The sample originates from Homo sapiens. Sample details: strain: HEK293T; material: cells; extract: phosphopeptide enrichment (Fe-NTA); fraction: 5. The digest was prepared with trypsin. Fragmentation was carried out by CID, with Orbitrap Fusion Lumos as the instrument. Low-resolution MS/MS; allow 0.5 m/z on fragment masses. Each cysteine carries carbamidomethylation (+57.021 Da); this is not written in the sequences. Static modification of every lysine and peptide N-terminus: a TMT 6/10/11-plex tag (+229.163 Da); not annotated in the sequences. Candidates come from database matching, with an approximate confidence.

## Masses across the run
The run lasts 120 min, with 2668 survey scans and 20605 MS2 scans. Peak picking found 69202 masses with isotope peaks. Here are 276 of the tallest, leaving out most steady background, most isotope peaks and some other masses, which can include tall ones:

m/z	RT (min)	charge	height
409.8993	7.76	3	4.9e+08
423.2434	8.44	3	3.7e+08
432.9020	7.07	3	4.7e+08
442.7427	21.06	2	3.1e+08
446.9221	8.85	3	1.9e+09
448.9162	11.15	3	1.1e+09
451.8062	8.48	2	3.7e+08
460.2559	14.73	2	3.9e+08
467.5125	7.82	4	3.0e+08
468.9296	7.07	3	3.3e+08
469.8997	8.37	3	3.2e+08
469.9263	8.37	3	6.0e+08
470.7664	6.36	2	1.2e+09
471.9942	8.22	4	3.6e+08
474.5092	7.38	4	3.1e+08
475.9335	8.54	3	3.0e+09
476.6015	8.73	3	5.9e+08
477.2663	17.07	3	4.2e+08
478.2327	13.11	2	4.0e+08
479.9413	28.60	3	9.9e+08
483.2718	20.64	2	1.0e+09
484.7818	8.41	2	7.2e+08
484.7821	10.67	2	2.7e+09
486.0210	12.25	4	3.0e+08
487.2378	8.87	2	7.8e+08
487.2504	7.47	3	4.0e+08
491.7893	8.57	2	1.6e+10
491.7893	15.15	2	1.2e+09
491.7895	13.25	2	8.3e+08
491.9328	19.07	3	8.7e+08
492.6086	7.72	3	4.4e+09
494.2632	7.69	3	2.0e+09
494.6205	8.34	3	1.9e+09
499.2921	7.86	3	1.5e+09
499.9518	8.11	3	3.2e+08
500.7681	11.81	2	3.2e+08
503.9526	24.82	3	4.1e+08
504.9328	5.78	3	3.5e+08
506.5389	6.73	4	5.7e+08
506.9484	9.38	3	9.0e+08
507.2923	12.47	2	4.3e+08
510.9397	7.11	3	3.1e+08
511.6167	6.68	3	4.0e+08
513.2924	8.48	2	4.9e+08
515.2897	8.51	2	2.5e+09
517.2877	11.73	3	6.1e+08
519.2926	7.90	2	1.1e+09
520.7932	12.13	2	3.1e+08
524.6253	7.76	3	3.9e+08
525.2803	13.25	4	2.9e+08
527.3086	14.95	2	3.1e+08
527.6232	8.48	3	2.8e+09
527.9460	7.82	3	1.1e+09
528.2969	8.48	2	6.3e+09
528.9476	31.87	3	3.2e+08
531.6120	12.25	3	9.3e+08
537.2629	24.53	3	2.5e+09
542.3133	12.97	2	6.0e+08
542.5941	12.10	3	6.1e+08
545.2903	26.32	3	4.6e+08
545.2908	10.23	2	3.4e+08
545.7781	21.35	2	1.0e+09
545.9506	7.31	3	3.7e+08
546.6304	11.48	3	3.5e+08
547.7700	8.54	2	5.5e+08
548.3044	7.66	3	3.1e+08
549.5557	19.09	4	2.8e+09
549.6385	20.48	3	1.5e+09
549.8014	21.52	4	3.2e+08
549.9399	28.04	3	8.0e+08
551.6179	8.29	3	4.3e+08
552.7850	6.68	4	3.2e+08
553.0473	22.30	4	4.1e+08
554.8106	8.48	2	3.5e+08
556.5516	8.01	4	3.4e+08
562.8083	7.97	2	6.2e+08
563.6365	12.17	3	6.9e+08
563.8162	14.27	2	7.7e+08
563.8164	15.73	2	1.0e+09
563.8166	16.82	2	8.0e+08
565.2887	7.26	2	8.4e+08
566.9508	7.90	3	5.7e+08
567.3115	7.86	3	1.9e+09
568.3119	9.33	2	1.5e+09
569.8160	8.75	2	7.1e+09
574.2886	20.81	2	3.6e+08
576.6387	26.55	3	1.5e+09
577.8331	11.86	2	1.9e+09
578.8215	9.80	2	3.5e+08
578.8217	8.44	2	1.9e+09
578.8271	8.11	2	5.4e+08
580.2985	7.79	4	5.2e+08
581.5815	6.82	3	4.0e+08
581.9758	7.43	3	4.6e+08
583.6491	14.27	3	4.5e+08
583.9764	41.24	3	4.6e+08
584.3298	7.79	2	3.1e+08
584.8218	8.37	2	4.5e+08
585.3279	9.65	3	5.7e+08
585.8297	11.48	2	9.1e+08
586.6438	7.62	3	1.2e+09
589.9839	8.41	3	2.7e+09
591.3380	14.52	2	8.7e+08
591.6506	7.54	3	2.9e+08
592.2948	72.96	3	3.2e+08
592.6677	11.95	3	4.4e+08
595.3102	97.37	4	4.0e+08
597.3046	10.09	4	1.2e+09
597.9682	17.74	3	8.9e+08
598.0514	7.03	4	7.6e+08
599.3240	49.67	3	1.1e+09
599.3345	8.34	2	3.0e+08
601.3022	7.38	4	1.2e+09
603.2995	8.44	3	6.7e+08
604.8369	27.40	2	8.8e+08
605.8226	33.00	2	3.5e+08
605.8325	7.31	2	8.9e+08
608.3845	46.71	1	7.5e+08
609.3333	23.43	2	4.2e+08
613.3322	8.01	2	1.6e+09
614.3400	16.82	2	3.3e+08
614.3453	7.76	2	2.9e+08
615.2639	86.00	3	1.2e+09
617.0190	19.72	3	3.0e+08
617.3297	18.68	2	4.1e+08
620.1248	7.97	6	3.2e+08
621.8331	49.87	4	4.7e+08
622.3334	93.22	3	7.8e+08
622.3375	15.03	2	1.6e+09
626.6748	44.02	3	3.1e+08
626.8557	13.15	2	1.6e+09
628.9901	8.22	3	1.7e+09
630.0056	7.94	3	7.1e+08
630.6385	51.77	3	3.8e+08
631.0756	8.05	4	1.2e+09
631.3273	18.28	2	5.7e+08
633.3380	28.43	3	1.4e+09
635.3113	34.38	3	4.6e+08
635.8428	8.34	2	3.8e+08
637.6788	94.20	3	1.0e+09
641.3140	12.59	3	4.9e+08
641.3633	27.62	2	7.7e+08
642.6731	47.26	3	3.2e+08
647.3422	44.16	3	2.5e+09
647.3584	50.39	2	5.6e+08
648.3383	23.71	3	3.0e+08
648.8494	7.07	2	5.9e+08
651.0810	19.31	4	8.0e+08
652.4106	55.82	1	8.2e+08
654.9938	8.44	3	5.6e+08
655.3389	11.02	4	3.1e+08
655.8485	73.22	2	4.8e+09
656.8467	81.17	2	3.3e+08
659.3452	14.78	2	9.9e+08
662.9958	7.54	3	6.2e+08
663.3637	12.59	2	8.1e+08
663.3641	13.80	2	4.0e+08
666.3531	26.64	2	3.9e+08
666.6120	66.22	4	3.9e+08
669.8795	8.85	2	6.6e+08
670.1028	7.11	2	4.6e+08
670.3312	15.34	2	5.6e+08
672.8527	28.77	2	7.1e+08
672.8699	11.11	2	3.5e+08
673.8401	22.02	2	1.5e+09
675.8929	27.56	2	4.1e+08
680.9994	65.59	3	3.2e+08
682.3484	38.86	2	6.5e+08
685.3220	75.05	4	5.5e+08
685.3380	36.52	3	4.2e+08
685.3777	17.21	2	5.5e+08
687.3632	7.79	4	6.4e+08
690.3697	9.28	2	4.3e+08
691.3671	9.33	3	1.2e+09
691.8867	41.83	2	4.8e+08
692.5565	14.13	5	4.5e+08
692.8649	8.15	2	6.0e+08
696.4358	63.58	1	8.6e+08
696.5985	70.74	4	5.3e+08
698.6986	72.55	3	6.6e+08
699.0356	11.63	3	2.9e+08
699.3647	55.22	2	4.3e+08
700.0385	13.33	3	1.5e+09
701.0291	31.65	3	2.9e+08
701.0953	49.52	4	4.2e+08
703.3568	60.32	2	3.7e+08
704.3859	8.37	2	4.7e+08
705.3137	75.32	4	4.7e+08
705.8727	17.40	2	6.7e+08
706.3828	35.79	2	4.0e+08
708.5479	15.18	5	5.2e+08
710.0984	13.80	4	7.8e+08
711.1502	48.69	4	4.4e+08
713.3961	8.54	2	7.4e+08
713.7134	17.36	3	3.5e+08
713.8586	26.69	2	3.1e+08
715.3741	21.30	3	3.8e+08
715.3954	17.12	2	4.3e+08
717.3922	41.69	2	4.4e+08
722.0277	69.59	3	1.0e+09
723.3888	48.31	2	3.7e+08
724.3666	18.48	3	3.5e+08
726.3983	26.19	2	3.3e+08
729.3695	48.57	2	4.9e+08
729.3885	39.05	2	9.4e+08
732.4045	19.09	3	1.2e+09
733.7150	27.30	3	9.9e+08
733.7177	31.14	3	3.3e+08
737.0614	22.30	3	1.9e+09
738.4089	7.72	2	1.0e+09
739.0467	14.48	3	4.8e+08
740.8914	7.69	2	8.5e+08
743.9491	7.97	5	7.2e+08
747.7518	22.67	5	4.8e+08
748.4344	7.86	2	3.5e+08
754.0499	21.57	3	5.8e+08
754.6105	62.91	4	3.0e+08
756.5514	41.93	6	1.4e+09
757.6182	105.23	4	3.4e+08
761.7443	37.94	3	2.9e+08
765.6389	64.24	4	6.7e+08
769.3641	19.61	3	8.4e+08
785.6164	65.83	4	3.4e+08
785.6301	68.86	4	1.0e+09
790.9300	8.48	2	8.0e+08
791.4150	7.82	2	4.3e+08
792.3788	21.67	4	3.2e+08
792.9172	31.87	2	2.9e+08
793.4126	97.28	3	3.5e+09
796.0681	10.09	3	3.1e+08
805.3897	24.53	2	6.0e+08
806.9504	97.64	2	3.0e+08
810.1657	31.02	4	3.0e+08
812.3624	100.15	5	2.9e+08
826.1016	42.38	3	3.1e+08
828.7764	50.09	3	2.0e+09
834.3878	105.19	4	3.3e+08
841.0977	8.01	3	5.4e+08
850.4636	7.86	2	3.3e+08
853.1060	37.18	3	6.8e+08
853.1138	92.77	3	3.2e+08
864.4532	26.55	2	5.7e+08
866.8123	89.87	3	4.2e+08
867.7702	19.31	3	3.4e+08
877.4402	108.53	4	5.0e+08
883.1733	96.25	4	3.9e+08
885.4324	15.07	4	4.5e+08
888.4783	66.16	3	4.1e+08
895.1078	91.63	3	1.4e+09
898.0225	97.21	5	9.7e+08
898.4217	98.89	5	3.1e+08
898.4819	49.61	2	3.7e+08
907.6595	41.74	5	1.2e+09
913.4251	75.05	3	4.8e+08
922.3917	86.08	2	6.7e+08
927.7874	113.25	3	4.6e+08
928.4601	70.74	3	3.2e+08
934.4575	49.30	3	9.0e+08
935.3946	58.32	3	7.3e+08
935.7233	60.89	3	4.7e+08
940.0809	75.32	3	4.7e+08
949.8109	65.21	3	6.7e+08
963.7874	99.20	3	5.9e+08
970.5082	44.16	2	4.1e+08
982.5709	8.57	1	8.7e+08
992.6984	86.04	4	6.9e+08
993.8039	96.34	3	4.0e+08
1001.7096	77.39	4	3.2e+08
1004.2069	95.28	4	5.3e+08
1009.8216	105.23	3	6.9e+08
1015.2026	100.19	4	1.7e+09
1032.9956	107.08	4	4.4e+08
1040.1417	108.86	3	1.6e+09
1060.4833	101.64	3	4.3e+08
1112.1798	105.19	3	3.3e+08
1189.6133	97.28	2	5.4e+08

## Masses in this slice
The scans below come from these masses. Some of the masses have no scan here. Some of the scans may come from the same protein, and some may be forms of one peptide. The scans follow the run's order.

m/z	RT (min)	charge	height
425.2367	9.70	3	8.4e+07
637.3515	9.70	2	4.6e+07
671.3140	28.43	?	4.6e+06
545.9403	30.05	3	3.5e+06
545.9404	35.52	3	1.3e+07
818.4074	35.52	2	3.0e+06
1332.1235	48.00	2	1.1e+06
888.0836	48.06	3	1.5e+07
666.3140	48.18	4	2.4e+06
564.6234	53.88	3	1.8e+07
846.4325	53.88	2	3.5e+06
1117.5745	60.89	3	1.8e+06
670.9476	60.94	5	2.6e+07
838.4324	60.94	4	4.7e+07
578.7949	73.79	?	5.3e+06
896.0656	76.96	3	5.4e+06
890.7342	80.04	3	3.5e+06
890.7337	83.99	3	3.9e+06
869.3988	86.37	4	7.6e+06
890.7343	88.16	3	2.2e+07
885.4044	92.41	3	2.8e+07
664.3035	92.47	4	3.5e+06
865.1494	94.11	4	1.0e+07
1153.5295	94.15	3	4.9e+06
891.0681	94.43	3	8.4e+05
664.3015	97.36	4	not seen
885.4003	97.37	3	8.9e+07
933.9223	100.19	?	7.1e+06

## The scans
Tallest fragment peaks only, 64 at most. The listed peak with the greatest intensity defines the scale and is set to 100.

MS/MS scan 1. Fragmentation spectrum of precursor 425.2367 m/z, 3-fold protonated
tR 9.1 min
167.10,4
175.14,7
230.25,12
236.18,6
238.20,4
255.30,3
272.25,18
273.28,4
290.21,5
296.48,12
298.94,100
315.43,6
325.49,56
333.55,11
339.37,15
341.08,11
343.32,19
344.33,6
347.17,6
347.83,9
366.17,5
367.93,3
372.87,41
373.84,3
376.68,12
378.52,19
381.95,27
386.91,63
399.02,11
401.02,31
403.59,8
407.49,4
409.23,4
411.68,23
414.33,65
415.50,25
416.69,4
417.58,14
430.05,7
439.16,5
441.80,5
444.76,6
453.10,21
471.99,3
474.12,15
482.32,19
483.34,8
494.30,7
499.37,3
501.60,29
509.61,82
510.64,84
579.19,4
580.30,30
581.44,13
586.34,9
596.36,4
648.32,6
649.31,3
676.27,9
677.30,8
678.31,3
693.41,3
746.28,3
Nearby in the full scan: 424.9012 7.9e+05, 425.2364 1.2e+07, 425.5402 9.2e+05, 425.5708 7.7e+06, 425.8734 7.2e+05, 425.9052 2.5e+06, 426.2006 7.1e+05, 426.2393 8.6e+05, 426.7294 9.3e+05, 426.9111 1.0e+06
Top hit: LAPS[Phospho]PARPR
Confidence: secure, 99%
Close rivals: none close
Explained peaks:
175.14  y1
272.25  y2
298.94  y5++
339.37  b5-H3PO4++
343.32  b1
381.95  y7-H3PO4++ or y6++
414.33  b2
415.50  b2 13C
417.58  y8-H3PO4++
453.10  b7-H3PO4++
499.37  y4
501.60  b8-H3PO4++ or b7++
596.36  y5

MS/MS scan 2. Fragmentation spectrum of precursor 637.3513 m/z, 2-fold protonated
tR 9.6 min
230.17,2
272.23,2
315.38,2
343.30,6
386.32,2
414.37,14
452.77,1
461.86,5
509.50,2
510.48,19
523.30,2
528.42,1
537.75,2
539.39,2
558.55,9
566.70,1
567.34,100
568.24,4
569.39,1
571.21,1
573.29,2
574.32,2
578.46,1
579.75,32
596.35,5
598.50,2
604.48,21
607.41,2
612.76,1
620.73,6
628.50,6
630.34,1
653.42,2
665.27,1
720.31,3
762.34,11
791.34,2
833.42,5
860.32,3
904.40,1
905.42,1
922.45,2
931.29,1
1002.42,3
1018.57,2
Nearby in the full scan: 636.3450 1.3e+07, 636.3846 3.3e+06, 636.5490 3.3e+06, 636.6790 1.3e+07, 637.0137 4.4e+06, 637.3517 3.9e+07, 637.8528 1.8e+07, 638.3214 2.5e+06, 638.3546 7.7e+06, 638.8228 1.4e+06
The same neutral mass as scan 1, in a different charge state and at about the same time. The peaks in common include that scan's b1, b2, y2 and y5.
Top hit: LAPS[Phospho]PARPR
Confidence: secure, 99%
Close rivals: none close
Explained peaks:
272.23  y2
315.38  a1
343.30  b1
414.37  b2
596.35  y5
628.50  precursor-H2O++
762.34  y7-H3PO4
833.42  y8-H3PO4
860.32  y7
1002.42  b7

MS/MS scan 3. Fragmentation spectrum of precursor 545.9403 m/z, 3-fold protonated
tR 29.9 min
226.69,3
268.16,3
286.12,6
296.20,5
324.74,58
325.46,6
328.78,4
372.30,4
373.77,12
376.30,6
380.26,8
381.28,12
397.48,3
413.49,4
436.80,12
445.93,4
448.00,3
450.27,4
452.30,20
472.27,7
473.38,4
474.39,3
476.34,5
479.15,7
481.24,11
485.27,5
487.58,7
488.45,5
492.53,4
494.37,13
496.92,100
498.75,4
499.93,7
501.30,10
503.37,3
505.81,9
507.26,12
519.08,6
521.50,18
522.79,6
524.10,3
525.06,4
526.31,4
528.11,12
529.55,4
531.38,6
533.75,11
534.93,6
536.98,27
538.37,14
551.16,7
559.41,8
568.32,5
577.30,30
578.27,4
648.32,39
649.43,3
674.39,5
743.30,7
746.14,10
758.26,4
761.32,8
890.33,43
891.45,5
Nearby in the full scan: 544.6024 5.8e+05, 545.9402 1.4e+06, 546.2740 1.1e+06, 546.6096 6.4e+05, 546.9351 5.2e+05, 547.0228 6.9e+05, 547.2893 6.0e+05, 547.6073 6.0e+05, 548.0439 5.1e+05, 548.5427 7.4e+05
Top hit: FVTPSEPVAHS[Phospho]R
Confidence: secure, 99%
Close rivals: none close
Explained peaks:
324.74  y6-H3PO4++
373.77  y6++
381.28  b5++ or y3-H3PO4
436.80  b6-H2O++
452.30  y4-H3PO4
476.34  b2
479.15  y3
481.24  y9-H3PO4++
494.37  b7++
551.16  y5-H3PO4
577.30  b3
578.27  b3 13C
648.32  b10++
674.39  b4
743.30  b5-H2O
746.14  y6
761.32  b5
890.33  b6
891.45  b6 13C

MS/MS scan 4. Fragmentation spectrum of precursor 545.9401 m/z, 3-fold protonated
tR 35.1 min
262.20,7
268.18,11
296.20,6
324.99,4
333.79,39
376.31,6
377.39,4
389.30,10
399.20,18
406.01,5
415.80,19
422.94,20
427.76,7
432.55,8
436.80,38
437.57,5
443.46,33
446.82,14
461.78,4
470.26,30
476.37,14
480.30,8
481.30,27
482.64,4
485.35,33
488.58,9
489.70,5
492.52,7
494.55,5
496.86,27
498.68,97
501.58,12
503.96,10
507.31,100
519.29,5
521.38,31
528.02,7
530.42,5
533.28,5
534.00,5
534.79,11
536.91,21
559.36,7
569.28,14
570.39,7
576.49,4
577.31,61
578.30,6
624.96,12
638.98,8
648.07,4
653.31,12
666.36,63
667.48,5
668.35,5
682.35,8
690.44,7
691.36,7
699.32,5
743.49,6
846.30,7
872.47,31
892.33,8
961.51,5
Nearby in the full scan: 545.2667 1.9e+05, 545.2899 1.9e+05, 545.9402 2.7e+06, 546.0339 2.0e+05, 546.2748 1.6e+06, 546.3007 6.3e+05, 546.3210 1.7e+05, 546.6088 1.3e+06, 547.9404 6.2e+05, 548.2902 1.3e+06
Top hit: FVTPS[Phospho]EPVAHSR
Confidence: probable, 95%
Close rivals: none close
Explained peaks:
262.20  y2
333.79  y6++
389.30  y7-H2O++
399.20  y3
436.80  b6-H3PO4++
470.26  y4
476.37  b2
481.30  y9-H3PO4++
485.35  b7-H3PO4++
521.38  y9-H2O++
530.42  y9++
559.36  b3-H2O
569.28  y5
577.31  b3
578.30  b3 13C
638.98  b10-H3PO4++
666.36  y6
667.48  y6 13C
682.35  b11-H3PO4++
743.49  b5-H3PO4
872.47  b6-H3PO4
961.51  y9-H3PO4

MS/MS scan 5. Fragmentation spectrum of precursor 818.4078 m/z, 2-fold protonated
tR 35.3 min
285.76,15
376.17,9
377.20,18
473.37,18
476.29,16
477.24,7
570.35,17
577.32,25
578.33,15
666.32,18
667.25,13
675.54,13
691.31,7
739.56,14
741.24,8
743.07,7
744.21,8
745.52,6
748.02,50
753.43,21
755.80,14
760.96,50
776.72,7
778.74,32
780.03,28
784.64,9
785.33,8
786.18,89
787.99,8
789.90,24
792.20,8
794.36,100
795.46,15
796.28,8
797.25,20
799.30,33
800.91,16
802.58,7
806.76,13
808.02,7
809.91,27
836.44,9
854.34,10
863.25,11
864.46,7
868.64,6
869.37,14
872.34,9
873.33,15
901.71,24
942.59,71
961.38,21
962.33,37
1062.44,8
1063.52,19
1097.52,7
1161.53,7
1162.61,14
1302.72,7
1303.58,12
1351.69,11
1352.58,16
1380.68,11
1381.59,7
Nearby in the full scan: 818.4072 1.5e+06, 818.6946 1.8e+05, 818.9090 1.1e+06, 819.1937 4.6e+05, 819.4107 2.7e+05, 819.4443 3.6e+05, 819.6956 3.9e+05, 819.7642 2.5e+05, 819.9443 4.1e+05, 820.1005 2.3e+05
The same neutral mass as scan 4, in a different charge state and at about the same time. Recurring here: that scan's b2, b3 and y6.
Top hit: FVTPS[Phospho]EPVAHSR
Confidence: secure, 98%
Close rivals: none close
Explained peaks:
377.20  b1
476.29  b2
577.32  b3
666.32  y6
872.34  b6-H3PO4
961.38  y9-H3PO4
962.33  y8
1062.44  y10-H3PO4
1161.53  y11-H3PO4

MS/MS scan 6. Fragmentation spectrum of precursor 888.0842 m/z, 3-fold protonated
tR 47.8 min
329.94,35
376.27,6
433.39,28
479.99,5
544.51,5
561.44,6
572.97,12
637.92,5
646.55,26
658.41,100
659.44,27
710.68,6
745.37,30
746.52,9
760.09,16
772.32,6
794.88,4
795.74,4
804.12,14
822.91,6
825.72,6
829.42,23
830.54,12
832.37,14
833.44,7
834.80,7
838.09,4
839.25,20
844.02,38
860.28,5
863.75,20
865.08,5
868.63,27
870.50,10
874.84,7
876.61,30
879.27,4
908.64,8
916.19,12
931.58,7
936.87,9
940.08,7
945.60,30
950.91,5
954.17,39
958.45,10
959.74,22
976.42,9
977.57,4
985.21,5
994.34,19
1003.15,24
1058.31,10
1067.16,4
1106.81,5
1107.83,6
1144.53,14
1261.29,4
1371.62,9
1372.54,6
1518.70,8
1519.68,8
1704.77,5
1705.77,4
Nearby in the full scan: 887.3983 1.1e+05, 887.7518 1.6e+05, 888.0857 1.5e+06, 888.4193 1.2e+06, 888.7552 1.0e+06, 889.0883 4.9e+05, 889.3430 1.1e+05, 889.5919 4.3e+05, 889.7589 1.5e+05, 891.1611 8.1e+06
Top hit: LSSEVSGSGS[Phospho]GNFGEEGNPQGK
Confidence: probable, 95%
Close rivals: none close
Explained peaks:
329.94  y4++
376.27  y1
433.39  y2
561.44  y3
572.97  y9++
646.55  y10++
658.41  y4
659.44  y4 13C
710.68  b13-H3PO4++
745.37  b5
746.52  b5 13C
760.09  b13++
772.32  y5
794.88  y14-H3PO4++
804.12  b15-H3PO4++
829.42  y6
830.54  y6 13C
832.37  b6
833.44  b6 13C
834.80  y14-H2O++
844.02  y14++
868.63  b16-H3PO4++
916.19  y16++
936.87  b17-H2O++
945.60  b17++
954.17  b18-H3PO4++
958.45  y7
959.74  y17++ or y18-H3PO4++
976.42  b8
977.57  b8 13C
994.34  b18-H2O++ or b18-NH3++
1003.15  b18++
1144.53  y9
1371.62  b12
1372.54  b12 13C
1518.70  b13
1519.68  b13 13C
1704.77  b15
1705.77  b15 13C

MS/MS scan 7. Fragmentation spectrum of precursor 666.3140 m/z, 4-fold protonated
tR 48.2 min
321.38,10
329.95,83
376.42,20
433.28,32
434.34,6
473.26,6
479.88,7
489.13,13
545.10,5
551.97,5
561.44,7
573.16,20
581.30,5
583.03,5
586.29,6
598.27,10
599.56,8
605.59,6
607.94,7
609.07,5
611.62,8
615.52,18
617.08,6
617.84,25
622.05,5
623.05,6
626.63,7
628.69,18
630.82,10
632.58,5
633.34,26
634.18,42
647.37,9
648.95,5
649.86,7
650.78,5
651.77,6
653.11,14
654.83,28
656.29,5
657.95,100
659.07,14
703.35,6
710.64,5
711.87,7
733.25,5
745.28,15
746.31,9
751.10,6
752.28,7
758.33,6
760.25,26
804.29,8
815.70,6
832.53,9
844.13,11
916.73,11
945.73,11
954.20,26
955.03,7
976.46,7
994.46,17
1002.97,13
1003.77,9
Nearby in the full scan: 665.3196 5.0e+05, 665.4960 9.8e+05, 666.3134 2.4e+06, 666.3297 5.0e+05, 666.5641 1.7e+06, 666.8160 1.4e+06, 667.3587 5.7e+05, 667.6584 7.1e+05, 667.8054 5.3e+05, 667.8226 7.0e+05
Same neutral mass as scan 6, at another charge and at about the same time. Shared peaks include scan 6's b8, b13++, b17++, b18++, y2, y3, y4 and y4++.
Top hit: LSSEVSGSGS[Phospho]GNFGEEGNPQGK
Confidence: favoured, 75%
Close rivals: LSSEVSGS[Phospho]GSGNFGEEGNPQGK - outside chance, 15%
The site of the modification is ambiguous.
Explained peaks, assuming the first:
329.95  y4++
433.28  y2
434.34  y2 13C
489.13  a3 or b8++
561.44  y3
657.95  y4
659.07  y4 13C
703.35  y11++
745.28  b5
746.31  b5 13C
760.25  b13++
832.53  b6
844.13  y14++ or b15-H2O++
945.73  b17++
954.20  b18-H3PO4++
976.46  b8
1002.97  b18++

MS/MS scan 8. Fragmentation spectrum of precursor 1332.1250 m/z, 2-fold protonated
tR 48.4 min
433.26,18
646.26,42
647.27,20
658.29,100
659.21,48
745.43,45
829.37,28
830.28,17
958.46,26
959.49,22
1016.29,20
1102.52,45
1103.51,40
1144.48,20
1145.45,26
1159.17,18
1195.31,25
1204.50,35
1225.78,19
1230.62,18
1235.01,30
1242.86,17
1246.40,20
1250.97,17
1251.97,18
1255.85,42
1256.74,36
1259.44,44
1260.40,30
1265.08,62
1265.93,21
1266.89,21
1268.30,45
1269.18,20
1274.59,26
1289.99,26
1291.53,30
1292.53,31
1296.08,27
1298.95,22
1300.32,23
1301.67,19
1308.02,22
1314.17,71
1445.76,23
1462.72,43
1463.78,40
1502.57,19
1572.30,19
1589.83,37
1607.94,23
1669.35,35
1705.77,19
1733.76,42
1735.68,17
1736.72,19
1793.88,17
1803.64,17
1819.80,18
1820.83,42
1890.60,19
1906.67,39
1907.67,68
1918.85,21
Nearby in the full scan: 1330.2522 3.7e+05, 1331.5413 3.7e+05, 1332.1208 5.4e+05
Top hit: LSSEVS[Phospho]GSGSGNFGEEGNPQGK via the M+1 peak
Confidence: uncertain, 40%
Close rivals: LSSEVSGS[Phospho]GSGNFGEEGNPQGK via the M+1 peak - outside chance, 30%; LSSEVSGSGS[Phospho]GNFGEEGNPQGK via the M+1 peak - outside chance, 20%; LSSEVSGSGS[Phospho]GN[Deamidated]FGEEGNPQGK - outside chance, 5%
Explained peaks, assuming the first:
433.26  y2
646.26  b4
647.27  b4 13C
658.29  y4
659.21  y4 13C
745.43  b5
829.37  y6
830.28  y6 13C
958.46  y7 or b8-H3PO4
1102.52  b10-H3PO4
1103.51  b10-H3PO4 13C
1144.48  y9
1274.59  y10-NH3
1291.53  y10
1292.53  y10 13C
1462.72  y12
1463.78  y12 13C
1735.68  b16-H3PO4
1736.72  b16-H3PO4 13C
1819.80  y17-H3PO4
1890.60  b17
1918.85  y18-H3PO4

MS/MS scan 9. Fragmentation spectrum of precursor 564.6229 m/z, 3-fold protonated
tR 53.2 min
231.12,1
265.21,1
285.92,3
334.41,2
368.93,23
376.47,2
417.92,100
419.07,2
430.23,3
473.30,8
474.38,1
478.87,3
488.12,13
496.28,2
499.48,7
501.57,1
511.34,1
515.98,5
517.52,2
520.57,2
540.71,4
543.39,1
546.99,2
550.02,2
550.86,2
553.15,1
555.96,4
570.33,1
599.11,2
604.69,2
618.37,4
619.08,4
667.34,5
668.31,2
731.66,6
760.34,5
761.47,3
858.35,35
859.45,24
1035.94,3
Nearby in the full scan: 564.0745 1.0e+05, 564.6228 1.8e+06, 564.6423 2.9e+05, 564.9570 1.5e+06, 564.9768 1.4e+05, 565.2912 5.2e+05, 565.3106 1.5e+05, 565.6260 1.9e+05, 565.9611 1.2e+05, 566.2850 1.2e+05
Top hit: VS[Phospho]PPPAPS[Phospho]PPK
Confidence: secure, 99%
Close rivals: none close
Explained peaks:
285.92  y3++
368.93  y5-H3PO4++
417.92  y5++
473.30  y2
474.38  y2 13C
550.02  y9-H3PO4++
599.11  y9++
760.34  b6-H3PO4
761.47  b6-H3PO4 13C
858.35  b6
859.45  b6 13C

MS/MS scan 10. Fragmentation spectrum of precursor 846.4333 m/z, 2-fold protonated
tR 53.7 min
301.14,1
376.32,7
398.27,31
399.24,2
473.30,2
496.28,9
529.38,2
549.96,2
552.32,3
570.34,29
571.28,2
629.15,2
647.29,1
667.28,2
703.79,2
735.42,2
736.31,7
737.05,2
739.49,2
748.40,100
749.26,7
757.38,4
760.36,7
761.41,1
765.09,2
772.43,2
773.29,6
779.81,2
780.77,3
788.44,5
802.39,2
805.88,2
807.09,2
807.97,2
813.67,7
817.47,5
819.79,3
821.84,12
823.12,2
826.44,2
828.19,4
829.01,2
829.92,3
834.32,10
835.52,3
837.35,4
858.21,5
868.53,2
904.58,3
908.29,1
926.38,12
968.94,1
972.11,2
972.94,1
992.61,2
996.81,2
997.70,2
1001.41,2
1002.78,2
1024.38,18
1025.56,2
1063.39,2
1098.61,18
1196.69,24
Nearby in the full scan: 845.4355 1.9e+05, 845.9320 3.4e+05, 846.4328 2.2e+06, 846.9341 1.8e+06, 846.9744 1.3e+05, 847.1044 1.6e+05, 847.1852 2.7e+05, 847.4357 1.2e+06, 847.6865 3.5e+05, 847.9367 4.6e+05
Top hit: VS[Phospho]PPPAPS[Phospho]PPK
Confidence: secure, 99%
Close rivals: none close
Explained peaks:
376.32  y1
398.27  b2-H3PO4
399.24  b2-H3PO4 13C
496.28  b2
552.32  y3-H2O
570.34  y3
571.28  y3 13C
736.31  y5-H3PO4
760.36  b6-H3PO4
761.41  b6-H3PO4 13C
817.47  y5-NH3
834.32  y5
835.52  y5 13C
904.58  y7-H3PO4
1024.38  b8-H3PO4
1025.56  b8-H3PO4 13C
1098.61  y9-H3PO4
1196.69  y9

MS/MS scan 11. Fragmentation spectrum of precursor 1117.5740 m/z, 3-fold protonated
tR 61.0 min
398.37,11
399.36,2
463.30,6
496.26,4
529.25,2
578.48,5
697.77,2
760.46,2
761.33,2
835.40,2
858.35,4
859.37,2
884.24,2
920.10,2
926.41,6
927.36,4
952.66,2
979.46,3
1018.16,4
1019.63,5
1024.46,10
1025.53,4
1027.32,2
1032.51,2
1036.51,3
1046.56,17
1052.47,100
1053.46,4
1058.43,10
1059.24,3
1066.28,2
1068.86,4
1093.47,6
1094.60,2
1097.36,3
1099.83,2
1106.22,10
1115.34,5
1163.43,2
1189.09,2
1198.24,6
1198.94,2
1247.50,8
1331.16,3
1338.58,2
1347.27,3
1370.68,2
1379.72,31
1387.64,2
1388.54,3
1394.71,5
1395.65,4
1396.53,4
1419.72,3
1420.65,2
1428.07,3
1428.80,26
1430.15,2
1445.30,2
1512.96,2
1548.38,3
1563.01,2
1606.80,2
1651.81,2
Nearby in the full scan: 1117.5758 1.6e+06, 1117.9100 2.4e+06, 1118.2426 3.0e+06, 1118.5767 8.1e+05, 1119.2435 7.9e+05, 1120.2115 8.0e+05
Against scan 9, this peptide measures about 1658.85 Da heavier. Recurring here: scan 9's b6. Moved by the same mass, divided by the ion's charge: scan 9's y3++ to 1115.34 (y14++ here), y5++ to 1247.50 (y16++ here).
Top hit: VS[Phospho]PPPAPS[Phospho]PPKAPDTNKEDDSK
Confidence: secure, 99%
Close rivals: none close
Explained peaks:
398.37  b2-H3PO4
399.36  b2-H3PO4 13C
463.30  y2
496.26  b2
578.48  y3
760.46  b6-H3PO4
858.35  b6
859.37  b6 13C
979.46  b14++
1018.16  y12++
1024.46  b8-H3PO4
1025.53  b8-H3PO4 13C
1058.43  y13-NH3++
1106.22  y14-H2O++
1115.34  y14++
1198.24  y16-H3PO4++
1247.50  y16++
1331.16  y18++
1379.72  y19++
1394.71  y8
1606.80  y10

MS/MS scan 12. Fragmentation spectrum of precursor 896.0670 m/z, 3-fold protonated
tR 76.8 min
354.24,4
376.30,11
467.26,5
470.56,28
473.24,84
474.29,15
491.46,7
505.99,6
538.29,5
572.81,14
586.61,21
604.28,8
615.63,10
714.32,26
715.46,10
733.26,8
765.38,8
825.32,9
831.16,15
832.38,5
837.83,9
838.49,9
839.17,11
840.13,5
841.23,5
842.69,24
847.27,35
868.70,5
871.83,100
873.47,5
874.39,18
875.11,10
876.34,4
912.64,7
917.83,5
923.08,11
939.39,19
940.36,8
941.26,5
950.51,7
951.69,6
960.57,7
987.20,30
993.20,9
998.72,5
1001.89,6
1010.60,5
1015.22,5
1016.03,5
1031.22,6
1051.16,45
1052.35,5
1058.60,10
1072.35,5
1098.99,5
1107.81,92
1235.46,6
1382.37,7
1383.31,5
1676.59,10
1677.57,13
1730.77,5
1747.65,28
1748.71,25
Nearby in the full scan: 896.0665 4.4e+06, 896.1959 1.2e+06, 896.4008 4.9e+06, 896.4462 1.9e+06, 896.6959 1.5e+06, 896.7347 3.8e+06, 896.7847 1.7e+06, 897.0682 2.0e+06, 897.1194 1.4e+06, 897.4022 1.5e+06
Top hit: DNDS[Phospho]ESDYM[Oxidation]FM[Oxidation]APGAGAIPK
Confidence: uncertain, 60%
Close rivals: DNDSES[Phospho]DYM[Oxidation]FM[Oxidation]APGAGAIPK - outside chance, 35%
The site of the modification is ambiguous.
Explained peaks, assuming the first:
376.30  y1
470.56  y8++
473.24  y2
474.29  y2 13C
505.99  y9++
586.61  y3
714.32  y5
715.46  y5 13C
765.38  b10++
825.32  b12-H3PO4++
839.17  b11++
842.69  y7
923.08  b13++
939.39  b6-H2O or y8
987.20  b15++
1001.89  b17-H3PO4++
1010.60  y9
1051.16  b17++
1058.60  b18-H3PO4++
1072.35  b7
1107.81  b18++
1235.46  b8
1382.37  b9
1383.31  b9 13C
1676.59  b11
1747.65  b12
1748.71  b12 13C

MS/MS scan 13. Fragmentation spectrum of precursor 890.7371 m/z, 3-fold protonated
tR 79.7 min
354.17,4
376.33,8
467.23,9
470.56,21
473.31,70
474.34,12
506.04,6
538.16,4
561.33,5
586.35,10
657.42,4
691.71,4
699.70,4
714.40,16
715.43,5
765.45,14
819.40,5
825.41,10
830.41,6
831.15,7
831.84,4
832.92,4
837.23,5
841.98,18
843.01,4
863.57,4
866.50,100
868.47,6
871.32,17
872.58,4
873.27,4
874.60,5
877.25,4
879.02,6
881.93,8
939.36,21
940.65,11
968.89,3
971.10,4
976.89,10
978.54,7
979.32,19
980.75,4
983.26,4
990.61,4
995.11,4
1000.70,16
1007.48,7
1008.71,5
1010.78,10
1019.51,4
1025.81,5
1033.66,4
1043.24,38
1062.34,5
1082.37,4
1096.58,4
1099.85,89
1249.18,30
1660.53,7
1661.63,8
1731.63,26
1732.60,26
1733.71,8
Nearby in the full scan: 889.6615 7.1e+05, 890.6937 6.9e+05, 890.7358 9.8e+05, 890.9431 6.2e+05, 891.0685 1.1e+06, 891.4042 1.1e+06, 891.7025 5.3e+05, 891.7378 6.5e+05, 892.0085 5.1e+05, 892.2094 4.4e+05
Top hit: DNDSESDY[Phospho]M[Oxidation]FMAPGAGAIPK
Confidence: favoured, 75%
Close rivals: DNDSES[Phospho]DYM[Oxidation]FMAPGAGAIPK - outside chance, 5%
The site of the modification is ambiguous.
Explained peaks, assuming the first:
376.33  y1
470.56  y8++
473.31  y2
474.34  y2 13C
506.04  y9++
586.35  y3
657.42  y4
714.40  y5
715.43  y5 13C
765.45  b10++
825.41  y7-NH3
866.50  b12++
877.25  b6
939.36  y8
940.65  y15++
979.32  b15++
1007.48  b16++
1010.78  y9
1043.24  b17++
1099.85  b18++
1660.53  b11
1731.63  b12
1732.60  b12 13C

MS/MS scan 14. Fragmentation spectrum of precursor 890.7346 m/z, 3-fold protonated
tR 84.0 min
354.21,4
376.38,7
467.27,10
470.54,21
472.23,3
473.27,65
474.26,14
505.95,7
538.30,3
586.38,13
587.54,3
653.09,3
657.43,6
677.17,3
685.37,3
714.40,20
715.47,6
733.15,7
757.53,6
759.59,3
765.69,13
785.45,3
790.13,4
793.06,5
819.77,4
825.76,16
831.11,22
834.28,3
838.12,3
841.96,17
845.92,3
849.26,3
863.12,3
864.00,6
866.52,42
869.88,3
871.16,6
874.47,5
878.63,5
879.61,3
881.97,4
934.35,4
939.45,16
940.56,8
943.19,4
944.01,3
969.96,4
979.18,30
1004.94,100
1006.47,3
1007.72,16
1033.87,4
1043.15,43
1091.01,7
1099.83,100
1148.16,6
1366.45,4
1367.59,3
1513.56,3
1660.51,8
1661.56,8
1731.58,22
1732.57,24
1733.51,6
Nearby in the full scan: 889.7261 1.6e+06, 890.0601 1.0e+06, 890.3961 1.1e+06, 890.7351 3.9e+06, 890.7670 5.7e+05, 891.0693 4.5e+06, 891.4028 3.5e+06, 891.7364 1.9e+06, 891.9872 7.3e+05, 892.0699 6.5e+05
Top hit: DNDSESDY[Phospho]MFM[Oxidation]APGAGAIPK
Confidence: favoured, 75%
Close rivals: DNDSES[Phospho]DYMFM[Oxidation]APGAGAIPK - outside chance, 15%; DNDS[Phospho]ESDYMFM[Oxidation]APGAGAIPK - outside chance, 5%
The site of the modification is ambiguous.
Explained peaks, assuming the first:
470.54  y8++
473.27  y2
474.26  y2 13C
505.95  y9++
586.38  y3
587.54  y3 13C
653.09  y11++
657.43  y4
714.40  y5
715.47  y5 13C
785.45  y6
831.11  b11++ or y13-H2O++
866.52  b12++
934.35  b14-H2O++
939.45  y8
940.56  y8 13C
969.96  b15-H2O++
979.18  b15++
1007.72  b16++
1033.87  b17-H2O++
1043.15  b17++
1099.83  b18++
1366.45  b9
1367.59  b9 13C
1513.56  b10
1660.51  b11
1661.56  b11 13C
1731.58  b12
1732.57  b12 13C

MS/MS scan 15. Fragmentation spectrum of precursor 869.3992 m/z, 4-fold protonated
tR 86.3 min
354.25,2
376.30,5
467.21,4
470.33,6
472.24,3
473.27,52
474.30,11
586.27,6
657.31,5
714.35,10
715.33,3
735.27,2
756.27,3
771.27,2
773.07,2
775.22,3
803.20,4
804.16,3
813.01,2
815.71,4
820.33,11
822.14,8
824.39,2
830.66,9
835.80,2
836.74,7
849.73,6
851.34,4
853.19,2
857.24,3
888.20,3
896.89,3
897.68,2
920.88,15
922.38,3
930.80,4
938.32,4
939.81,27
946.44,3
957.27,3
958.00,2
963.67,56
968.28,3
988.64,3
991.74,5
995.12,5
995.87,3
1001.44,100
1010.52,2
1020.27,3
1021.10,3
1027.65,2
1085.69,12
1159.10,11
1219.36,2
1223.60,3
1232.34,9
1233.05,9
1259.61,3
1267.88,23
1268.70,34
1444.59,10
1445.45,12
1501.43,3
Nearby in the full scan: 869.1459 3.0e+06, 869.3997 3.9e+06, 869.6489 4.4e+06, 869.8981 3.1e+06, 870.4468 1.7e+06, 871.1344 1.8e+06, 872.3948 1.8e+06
Top hit: EDDS[Phospho]KDNDSESDYMFM[Oxidation]APGAGAIPK via the M+1 peak
Confidence: outside chance, 35%
Close rivals: EDDSKDNDS[Phospho]ESDYMFM[Oxidation]APGAGAIPK via the M+1 peak - outside chance, 30%; EDDSKDNDSES[Phospho]DYMFM[Oxidation]APGAGAIPK via the M+1 peak - outside chance, 20%; EDDSKDNDS[Phospho]ESDYM[Oxidation]FMAPGAGAIPK via the M+1 peak - outside chance, 5%
The site of the modification is ambiguous.
Explained peaks, assuming the first:
376.30  y1
470.33  y8++
473.27  y2
586.27  y3
657.31  y4
714.35  y5
715.33  y5 13C
756.27  b4
938.32  b12++
1010.52  y9
1085.69  b14++
1159.10  b15++
1232.34  b16++
1267.88  b17++ or b18-H3PO4++
1444.59  b22++

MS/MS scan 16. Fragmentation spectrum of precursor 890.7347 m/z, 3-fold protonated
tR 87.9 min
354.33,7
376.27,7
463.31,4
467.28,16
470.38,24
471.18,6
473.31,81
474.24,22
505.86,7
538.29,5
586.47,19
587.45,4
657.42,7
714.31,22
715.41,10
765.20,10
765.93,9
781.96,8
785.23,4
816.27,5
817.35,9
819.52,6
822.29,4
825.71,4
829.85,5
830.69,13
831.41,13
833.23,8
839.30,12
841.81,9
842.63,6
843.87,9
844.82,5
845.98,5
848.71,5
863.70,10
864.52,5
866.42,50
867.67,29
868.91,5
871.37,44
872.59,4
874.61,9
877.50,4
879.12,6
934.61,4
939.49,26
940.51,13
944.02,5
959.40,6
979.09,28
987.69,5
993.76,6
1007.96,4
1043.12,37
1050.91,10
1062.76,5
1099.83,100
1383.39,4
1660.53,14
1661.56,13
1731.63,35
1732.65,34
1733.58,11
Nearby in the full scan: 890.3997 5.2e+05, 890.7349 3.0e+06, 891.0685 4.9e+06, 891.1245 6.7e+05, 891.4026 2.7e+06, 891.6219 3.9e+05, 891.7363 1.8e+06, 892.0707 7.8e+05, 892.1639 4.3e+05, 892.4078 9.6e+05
Top hit: DNDS[Phospho]ESDYM[Oxidation]FMAPGAGAIPK
Confidence: outside chance, 35%
Close rivals: DNDSES[Phospho]DYM[Oxidation]FMAPGAGAIPK - outside chance, 30%; DNDSESDY[Phospho]M[Oxidation]FMAPGAGAIPK - outside chance, 20%
The site of the modification is ambiguous.
Explained peaks, assuming the first:
376.27  y1
470.38  y8++
473.31  y2
474.24  y2 13C
505.86  y9++
586.47  y3
587.45  y3 13C
657.42  y4
714.31  y5
715.41  y5 13C
765.20  b10++
781.96  b11-H3PO4++
817.35  b12-H3PO4++
830.69  b11++
866.42  b12++
939.49  y8
940.51  y8 13C
979.09  b15++
1043.12  b17++
1050.91  b18-H3PO4++
1099.83  b18++
1660.53  b11
1661.56  b11 13C
1731.63  b12
1732.65  b12 13C

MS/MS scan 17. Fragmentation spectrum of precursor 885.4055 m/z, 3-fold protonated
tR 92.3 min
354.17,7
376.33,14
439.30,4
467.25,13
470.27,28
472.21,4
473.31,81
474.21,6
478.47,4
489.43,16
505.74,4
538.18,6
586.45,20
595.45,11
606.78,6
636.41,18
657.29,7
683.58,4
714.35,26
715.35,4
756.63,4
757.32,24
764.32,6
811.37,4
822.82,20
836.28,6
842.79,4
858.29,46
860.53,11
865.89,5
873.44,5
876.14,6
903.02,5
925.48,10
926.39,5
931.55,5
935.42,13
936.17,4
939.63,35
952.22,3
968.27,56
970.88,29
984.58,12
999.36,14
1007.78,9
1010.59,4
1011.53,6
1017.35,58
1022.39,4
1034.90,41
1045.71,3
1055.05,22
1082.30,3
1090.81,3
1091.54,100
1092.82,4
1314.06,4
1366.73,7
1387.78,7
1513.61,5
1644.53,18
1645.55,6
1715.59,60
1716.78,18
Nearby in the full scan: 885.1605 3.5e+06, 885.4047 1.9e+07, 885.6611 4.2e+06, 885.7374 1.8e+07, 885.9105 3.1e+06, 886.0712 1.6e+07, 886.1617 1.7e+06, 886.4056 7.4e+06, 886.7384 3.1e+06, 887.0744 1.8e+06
Top hit: DNDSESDY[Phospho]MFMAPGAGAIPK
Confidence: favoured, 65%
Close rivals: DNDS[Phospho]ESDYMFMAPGAGAIPK - outside chance, 10%; DNDSES[Phospho]DYMFMAPGAGAIPK - outside chance, 10%
The site of the modification is ambiguous.
Explained peaks, assuming the first:
376.33  y1
470.27  y8++
473.31  y2
474.21  y2 13C
505.74  y9++
586.45  y3
657.29  y4
714.35  y5
715.35  y5 13C
757.32  b10++
822.82  b11++
858.29  b12++
935.42  b14++
939.63  y8
970.88  b15++
999.36  b16++
1010.59  y9
1034.90  b17++
1091.54  b18++
1513.61  b10
1644.53  b11
1645.55  b11 13C
1715.59  b12
1716.78  b12 13C

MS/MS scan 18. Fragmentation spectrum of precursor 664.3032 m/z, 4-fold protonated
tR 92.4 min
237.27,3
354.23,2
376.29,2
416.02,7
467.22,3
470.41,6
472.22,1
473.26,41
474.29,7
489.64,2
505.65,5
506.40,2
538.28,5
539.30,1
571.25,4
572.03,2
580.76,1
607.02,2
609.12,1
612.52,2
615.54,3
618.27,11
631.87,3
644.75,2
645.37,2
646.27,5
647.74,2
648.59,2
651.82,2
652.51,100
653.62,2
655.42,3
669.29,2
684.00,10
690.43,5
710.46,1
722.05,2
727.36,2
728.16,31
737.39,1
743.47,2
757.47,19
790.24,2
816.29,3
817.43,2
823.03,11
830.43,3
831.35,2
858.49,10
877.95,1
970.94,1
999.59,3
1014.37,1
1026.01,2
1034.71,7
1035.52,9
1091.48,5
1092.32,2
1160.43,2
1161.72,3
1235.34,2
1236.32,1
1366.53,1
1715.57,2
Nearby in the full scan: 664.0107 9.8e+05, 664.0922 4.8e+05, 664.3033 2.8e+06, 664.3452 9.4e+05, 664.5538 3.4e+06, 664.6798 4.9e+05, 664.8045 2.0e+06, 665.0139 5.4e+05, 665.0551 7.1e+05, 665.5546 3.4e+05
Top hit: DNDSESDY[Phospho]MFMAPGAGAIPK
Confidence: favoured, 80%
Close rivals: DNDSES[Phospho]DYMFMAPGAGAIPK - outside chance, 5%
The site of the modification is ambiguous.
Explained peaks, assuming the first:
237.27  y2++
376.29  y1
470.41  y8++
473.26  y2
474.29  y2 13C
571.25  y10++
618.27  b8++
684.00  b9++
728.16  b18+++
757.47  b10++
790.24  b5
823.03  b11++
858.49  b12++
999.59  b16++
1091.48  b18++
1235.34  b8
1236.32  b8 13C
1715.57  b12

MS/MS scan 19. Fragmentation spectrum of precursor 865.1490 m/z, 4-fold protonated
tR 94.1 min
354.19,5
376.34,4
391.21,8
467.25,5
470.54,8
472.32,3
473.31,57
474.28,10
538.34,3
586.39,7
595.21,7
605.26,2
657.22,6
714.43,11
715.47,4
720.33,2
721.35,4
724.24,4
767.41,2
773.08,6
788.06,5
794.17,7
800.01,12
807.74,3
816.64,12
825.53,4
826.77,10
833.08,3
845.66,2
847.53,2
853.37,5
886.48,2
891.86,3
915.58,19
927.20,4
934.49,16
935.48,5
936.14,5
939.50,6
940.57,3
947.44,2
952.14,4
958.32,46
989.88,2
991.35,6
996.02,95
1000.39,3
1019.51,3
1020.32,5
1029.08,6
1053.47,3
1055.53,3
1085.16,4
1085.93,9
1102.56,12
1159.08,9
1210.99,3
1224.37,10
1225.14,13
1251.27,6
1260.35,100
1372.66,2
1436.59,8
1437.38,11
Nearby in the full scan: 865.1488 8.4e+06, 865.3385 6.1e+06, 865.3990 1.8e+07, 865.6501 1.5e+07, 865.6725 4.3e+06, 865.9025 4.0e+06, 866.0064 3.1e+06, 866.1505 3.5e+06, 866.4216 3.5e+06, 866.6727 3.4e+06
Top hit: EDDSKDNDS[Phospho]ESDYMFMAPGAGAIPK
Confidence: uncertain, 40%
Close rivals: EDDS[Phospho]KDNDSESDYMFMAPGAGAIPK - outside chance, 30%; EDDSKDNDSES[Phospho]DYMFMAPGAGAIPK - outside chance, 15%; EDDSKDNDSESDY[Phospho]MFMAPGAGAIPK - outside chance, 10%
The site of the modification is ambiguous.
Explained peaks, assuming the first:
376.34  y1
473.31  y2
586.39  y3
714.43  y5
715.47  y5 13C
767.41  y6-H2O
825.53  y7-NH3
939.50  y8
940.57  y8 13C
1085.93  b14++
1159.08  b15++
1210.99  b17-H3PO4++
1224.37  b16++
1260.35  b17++
1372.66  b20++
1436.59  b22++

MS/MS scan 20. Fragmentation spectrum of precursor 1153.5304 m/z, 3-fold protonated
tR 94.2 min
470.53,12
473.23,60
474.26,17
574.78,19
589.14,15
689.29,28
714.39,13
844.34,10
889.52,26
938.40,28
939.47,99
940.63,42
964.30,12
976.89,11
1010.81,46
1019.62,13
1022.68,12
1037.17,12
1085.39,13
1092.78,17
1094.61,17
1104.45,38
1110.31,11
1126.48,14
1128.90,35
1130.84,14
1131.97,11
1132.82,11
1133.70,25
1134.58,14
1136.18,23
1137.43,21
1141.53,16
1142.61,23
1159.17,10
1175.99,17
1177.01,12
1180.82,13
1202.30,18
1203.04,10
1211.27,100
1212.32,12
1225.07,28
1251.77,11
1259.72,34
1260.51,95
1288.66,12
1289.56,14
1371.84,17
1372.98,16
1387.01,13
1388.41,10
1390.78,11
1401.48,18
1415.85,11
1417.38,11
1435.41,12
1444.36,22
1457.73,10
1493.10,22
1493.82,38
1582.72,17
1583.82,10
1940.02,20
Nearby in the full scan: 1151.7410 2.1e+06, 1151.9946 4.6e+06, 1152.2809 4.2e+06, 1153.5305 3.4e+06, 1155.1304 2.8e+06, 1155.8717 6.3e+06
Top hit: EDDSKDN[Deamidated]DS[Phospho]ESDYMFMAPGAGAIPK
Confidence: outside chance, 35%
Close rivals: EDDSKDNDSES[Phospho]DYMFMAPGAGAIPK via the M+1 peak - outside chance, 30%; EDDSKDNDS[Phospho]ESDYMFMAPGAGAIPK via the M+1 peak - outside chance, 20%
Explained peaks, assuming the first:
470.53  y8++
473.23  y2
574.78  b6++
589.14  b3
714.39  y5
939.47  y8
940.63  y8 13C
1010.81  y9
1037.17  b14-H3PO4++
1110.31  b15-H3PO4++
1141.53  y10
1159.17  b15++
1175.99  b16-H3PO4++
1211.27  b17-H3PO4++
1225.07  b16++
1260.51  b17++
1288.66  y11
1401.48  b21++
1435.41  y22++
1444.36  y23-H3PO4++ or b23-H3PO4++
1493.10  y23++ or b24-H3PO4++
1582.72  y13
1583.82  y13 13C

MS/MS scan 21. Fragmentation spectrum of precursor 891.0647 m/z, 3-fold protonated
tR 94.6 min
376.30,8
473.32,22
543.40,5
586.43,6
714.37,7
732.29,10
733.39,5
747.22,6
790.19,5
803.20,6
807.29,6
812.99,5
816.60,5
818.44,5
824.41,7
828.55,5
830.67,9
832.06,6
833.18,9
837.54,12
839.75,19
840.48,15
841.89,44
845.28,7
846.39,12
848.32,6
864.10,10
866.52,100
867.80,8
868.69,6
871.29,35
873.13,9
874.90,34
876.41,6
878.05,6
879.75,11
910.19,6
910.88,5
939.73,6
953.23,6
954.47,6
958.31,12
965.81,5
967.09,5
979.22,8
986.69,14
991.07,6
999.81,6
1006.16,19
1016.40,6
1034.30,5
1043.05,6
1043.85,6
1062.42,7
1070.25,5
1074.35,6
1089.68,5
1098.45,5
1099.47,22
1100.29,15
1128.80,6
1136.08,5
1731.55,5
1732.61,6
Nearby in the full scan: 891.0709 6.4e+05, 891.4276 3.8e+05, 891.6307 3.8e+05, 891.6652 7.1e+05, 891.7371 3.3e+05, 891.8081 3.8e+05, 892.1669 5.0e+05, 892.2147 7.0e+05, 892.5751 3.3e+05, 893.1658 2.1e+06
Top hit: DNDSES[Phospho]DYMFM[Oxidation]APGAGAIPK via the M+1 peak
Confidence: outside chance, 35%
Close rivals: DNDSESDY[Phospho]M[Oxidation]FMAPGAGAIPK via the M+1 peak - outside chance, 25%; DNDSESDY[Phospho]MFM[Oxidation]APGAGAIPK via the M+1 peak - outside chance, 15%; DNDS[Phospho]ESDYMFM[Oxidation]APGAGAIPK via the M+1 peak - outside chance, 15%
The site of the modification is ambiguous.
Explained peaks, assuming the first:
376.30  y1
473.32  y2
586.43  y3
714.37  y5
790.19  b5
830.67  b11++
866.52  b12++
939.73  y8
958.31  b16-H3PO4++
1043.05  b17++
1731.55  b12
1732.61  b12 13C

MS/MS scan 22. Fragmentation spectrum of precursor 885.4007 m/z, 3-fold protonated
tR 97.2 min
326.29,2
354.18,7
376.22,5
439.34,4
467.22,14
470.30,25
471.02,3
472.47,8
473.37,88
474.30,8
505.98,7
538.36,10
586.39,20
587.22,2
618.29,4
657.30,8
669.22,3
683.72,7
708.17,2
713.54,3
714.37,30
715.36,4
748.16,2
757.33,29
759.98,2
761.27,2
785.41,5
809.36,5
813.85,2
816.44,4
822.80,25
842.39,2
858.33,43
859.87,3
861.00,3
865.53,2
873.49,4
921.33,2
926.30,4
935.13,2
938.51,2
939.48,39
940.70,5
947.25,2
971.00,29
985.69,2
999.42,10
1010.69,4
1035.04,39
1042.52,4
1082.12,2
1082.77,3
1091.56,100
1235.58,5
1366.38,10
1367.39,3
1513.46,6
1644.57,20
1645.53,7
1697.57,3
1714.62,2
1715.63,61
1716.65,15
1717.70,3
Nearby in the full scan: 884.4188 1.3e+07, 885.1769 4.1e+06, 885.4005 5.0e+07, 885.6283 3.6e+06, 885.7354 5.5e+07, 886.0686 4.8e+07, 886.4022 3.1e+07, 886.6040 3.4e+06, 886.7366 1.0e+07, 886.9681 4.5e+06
Top hit: DNDSES[Phospho]DYMFMAPGAGAIPK
Confidence: uncertain, 50%
Close rivals: DNDS[Phospho]ESDYMFMAPGAGAIPK - uncertain, 45%
The site of the modification is ambiguous.
Explained peaks, assuming the first:
376.22  y1
470.30  y8++
473.37  y2
474.30  y2 13C
505.98  y9++
586.39  y3
587.22  y3 13C
657.30  y4
708.17  b10-H3PO4++
714.37  y5
715.36  y5 13C
757.33  b10++
785.41  y6
809.36  b12-H3PO4++
813.85  b11-H2O++
822.80  b11++
842.39  y7
858.33  b12++
926.30  b14-H2O++
939.48  y8
971.00  b15++
999.42  b16++
1010.69  y9
1035.04  b17++
1042.52  b18-H3PO4++
1091.56  b18++
1235.58  b8
1366.38  b9
1367.39  b9 13C
1513.46  b10
1644.57  b11
1645.53  b11 13C
1714.62  b13-H3PO4
1715.63  b12
1716.65  b12 13C

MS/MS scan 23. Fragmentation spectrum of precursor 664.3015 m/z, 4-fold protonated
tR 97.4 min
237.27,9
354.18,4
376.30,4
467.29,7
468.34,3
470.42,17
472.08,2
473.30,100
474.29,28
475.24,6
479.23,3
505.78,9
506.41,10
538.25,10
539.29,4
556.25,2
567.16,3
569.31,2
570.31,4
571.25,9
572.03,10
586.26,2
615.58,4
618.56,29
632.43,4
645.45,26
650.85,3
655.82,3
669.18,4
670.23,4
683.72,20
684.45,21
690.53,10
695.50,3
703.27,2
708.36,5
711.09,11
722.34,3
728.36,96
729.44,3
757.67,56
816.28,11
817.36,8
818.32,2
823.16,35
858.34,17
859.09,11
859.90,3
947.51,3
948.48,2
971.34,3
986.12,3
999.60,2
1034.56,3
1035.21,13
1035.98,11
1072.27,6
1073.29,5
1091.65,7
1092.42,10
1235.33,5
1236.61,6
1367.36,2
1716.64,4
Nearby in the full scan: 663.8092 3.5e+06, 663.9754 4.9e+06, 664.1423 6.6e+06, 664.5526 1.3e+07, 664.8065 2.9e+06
Top hit: DNDS[Phospho]ESDYMFMAPGAGAIPK
Confidence: uncertain, 45%
Close rivals: DNDSES[Phospho]DYMFMAPGAGAIPK - uncertain, 40%
The site of the modification is ambiguous.
Explained peaks, assuming the first:
237.27  y2++
376.30  y1
470.42  y8++
473.30  y2
474.29  y2 13C
505.78  y9++
556.25  b3-H2O
571.25  y10++
586.26  y3
618.56  b8++
683.72  b9++
708.36  b10-H3PO4++
757.67  b10++
823.16  b11++
858.34  b12++ or b13-H3PO4++
986.12  b17-H3PO4++
999.60  b16++
1035.21  b17++
1072.27  b7
1073.29  b7 13C
1235.33  b8

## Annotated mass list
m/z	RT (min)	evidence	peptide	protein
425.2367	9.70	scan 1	LAPS[Phospho]PARPR	IRS4
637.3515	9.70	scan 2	LAPS[Phospho]PARPR	IRS4
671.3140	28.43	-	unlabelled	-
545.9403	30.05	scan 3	FVTPSEPVAHS[Phospho]R	IRS4
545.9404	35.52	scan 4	FVTPS[Phospho]EPVAHSR	IRS4
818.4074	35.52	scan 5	FVTPS[Phospho]EPVAHSR	IRS4
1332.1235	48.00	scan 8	LSSEVS[Phospho]GSGSGNFGEEGNPQGK via the M+1 peak (modification uncertain)	IRS4
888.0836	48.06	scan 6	LSSEVSGSGS[Phospho]GNFGEEGNPQGK	IRS4
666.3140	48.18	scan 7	LSSEVSGSGS[Phospho]GNFGEEGNPQGK (site uncertain)	IRS4
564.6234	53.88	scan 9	VS[Phospho]PPPAPS[Phospho]PPK	IRS4
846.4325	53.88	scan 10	VS[Phospho]PPPAPS[Phospho]PPK	IRS4
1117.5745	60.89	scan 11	VS[Phospho]PPPAPS[Phospho]PPKAPDTNKEDDSK	IRS4
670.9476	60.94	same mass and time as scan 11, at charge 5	VS[Phospho]PPPAPS[Phospho]PPKAPDTNKEDDSK	IRS4
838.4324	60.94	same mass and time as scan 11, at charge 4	VS[Phospho]PPPAPS[Phospho]PPKAPDTNKEDDSK	IRS4
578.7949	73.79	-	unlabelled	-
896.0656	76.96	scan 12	DNDS[Phospho]ESDYM[Oxidation]FM[Oxidation]APGAGAIPK (site uncertain)	IRS4
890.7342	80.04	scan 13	DNDSESDY[Phospho]M[Oxidation]FMAPGAGAIPK (uncertain)	IRS4, if the peptide is right
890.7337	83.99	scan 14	DNDSESDY[Phospho]MFM[Oxidation]APGAGAIPK (site uncertain)	IRS4
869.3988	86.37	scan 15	EDDS[Phospho]KDNDSESDYMFM[Oxidation]APGAGAIPK via the M+1 peak (site uncertain)	IRS4
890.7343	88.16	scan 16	DNDS[Phospho]ESDYM[Oxidation]FMAPGAGAIPK (site uncertain)	IRS4
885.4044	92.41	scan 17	DNDSESDY[Phospho]MFMAPGAGAIPK (site uncertain)	IRS4
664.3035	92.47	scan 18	DNDSESDY[Phospho]MFMAPGAGAIPK (site uncertain)	IRS4
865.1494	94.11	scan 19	EDDSKDNDS[Phospho]ESDYMFMAPGAGAIPK (site uncertain)	IRS4
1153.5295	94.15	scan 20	EDDSKDN[Deamidated]DS[Phospho]ESDYMFMAPGAGAIPK (modification uncertain)	IRS4
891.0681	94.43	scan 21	DNDSES[Phospho]DYMFM[Oxidation]APGAGAIPK via the M+1 peak (site uncertain)	IRS4
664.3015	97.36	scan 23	DNDS[Phospho]ESDYMFMAPGAGAIPK (site uncertain)	IRS4
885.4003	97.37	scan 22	DNDSES[Phospho]DYMFMAPGAGAIPK (site uncertain)	IRS4
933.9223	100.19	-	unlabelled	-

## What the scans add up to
- Scans 1, 2, 3, 4, 5, 6, 7, 8, 9, 10, 11, 12, 14, 15, 16, 17, 18, 19, 20, 21, 22 and 23: 7 peptides of Insulin receptor substrate 4 (IRS4, O14654). These scans cover residues 399-410, 436-444, 456-477 and 750-791 of its 1257 residues. Scan 13 may belong here too.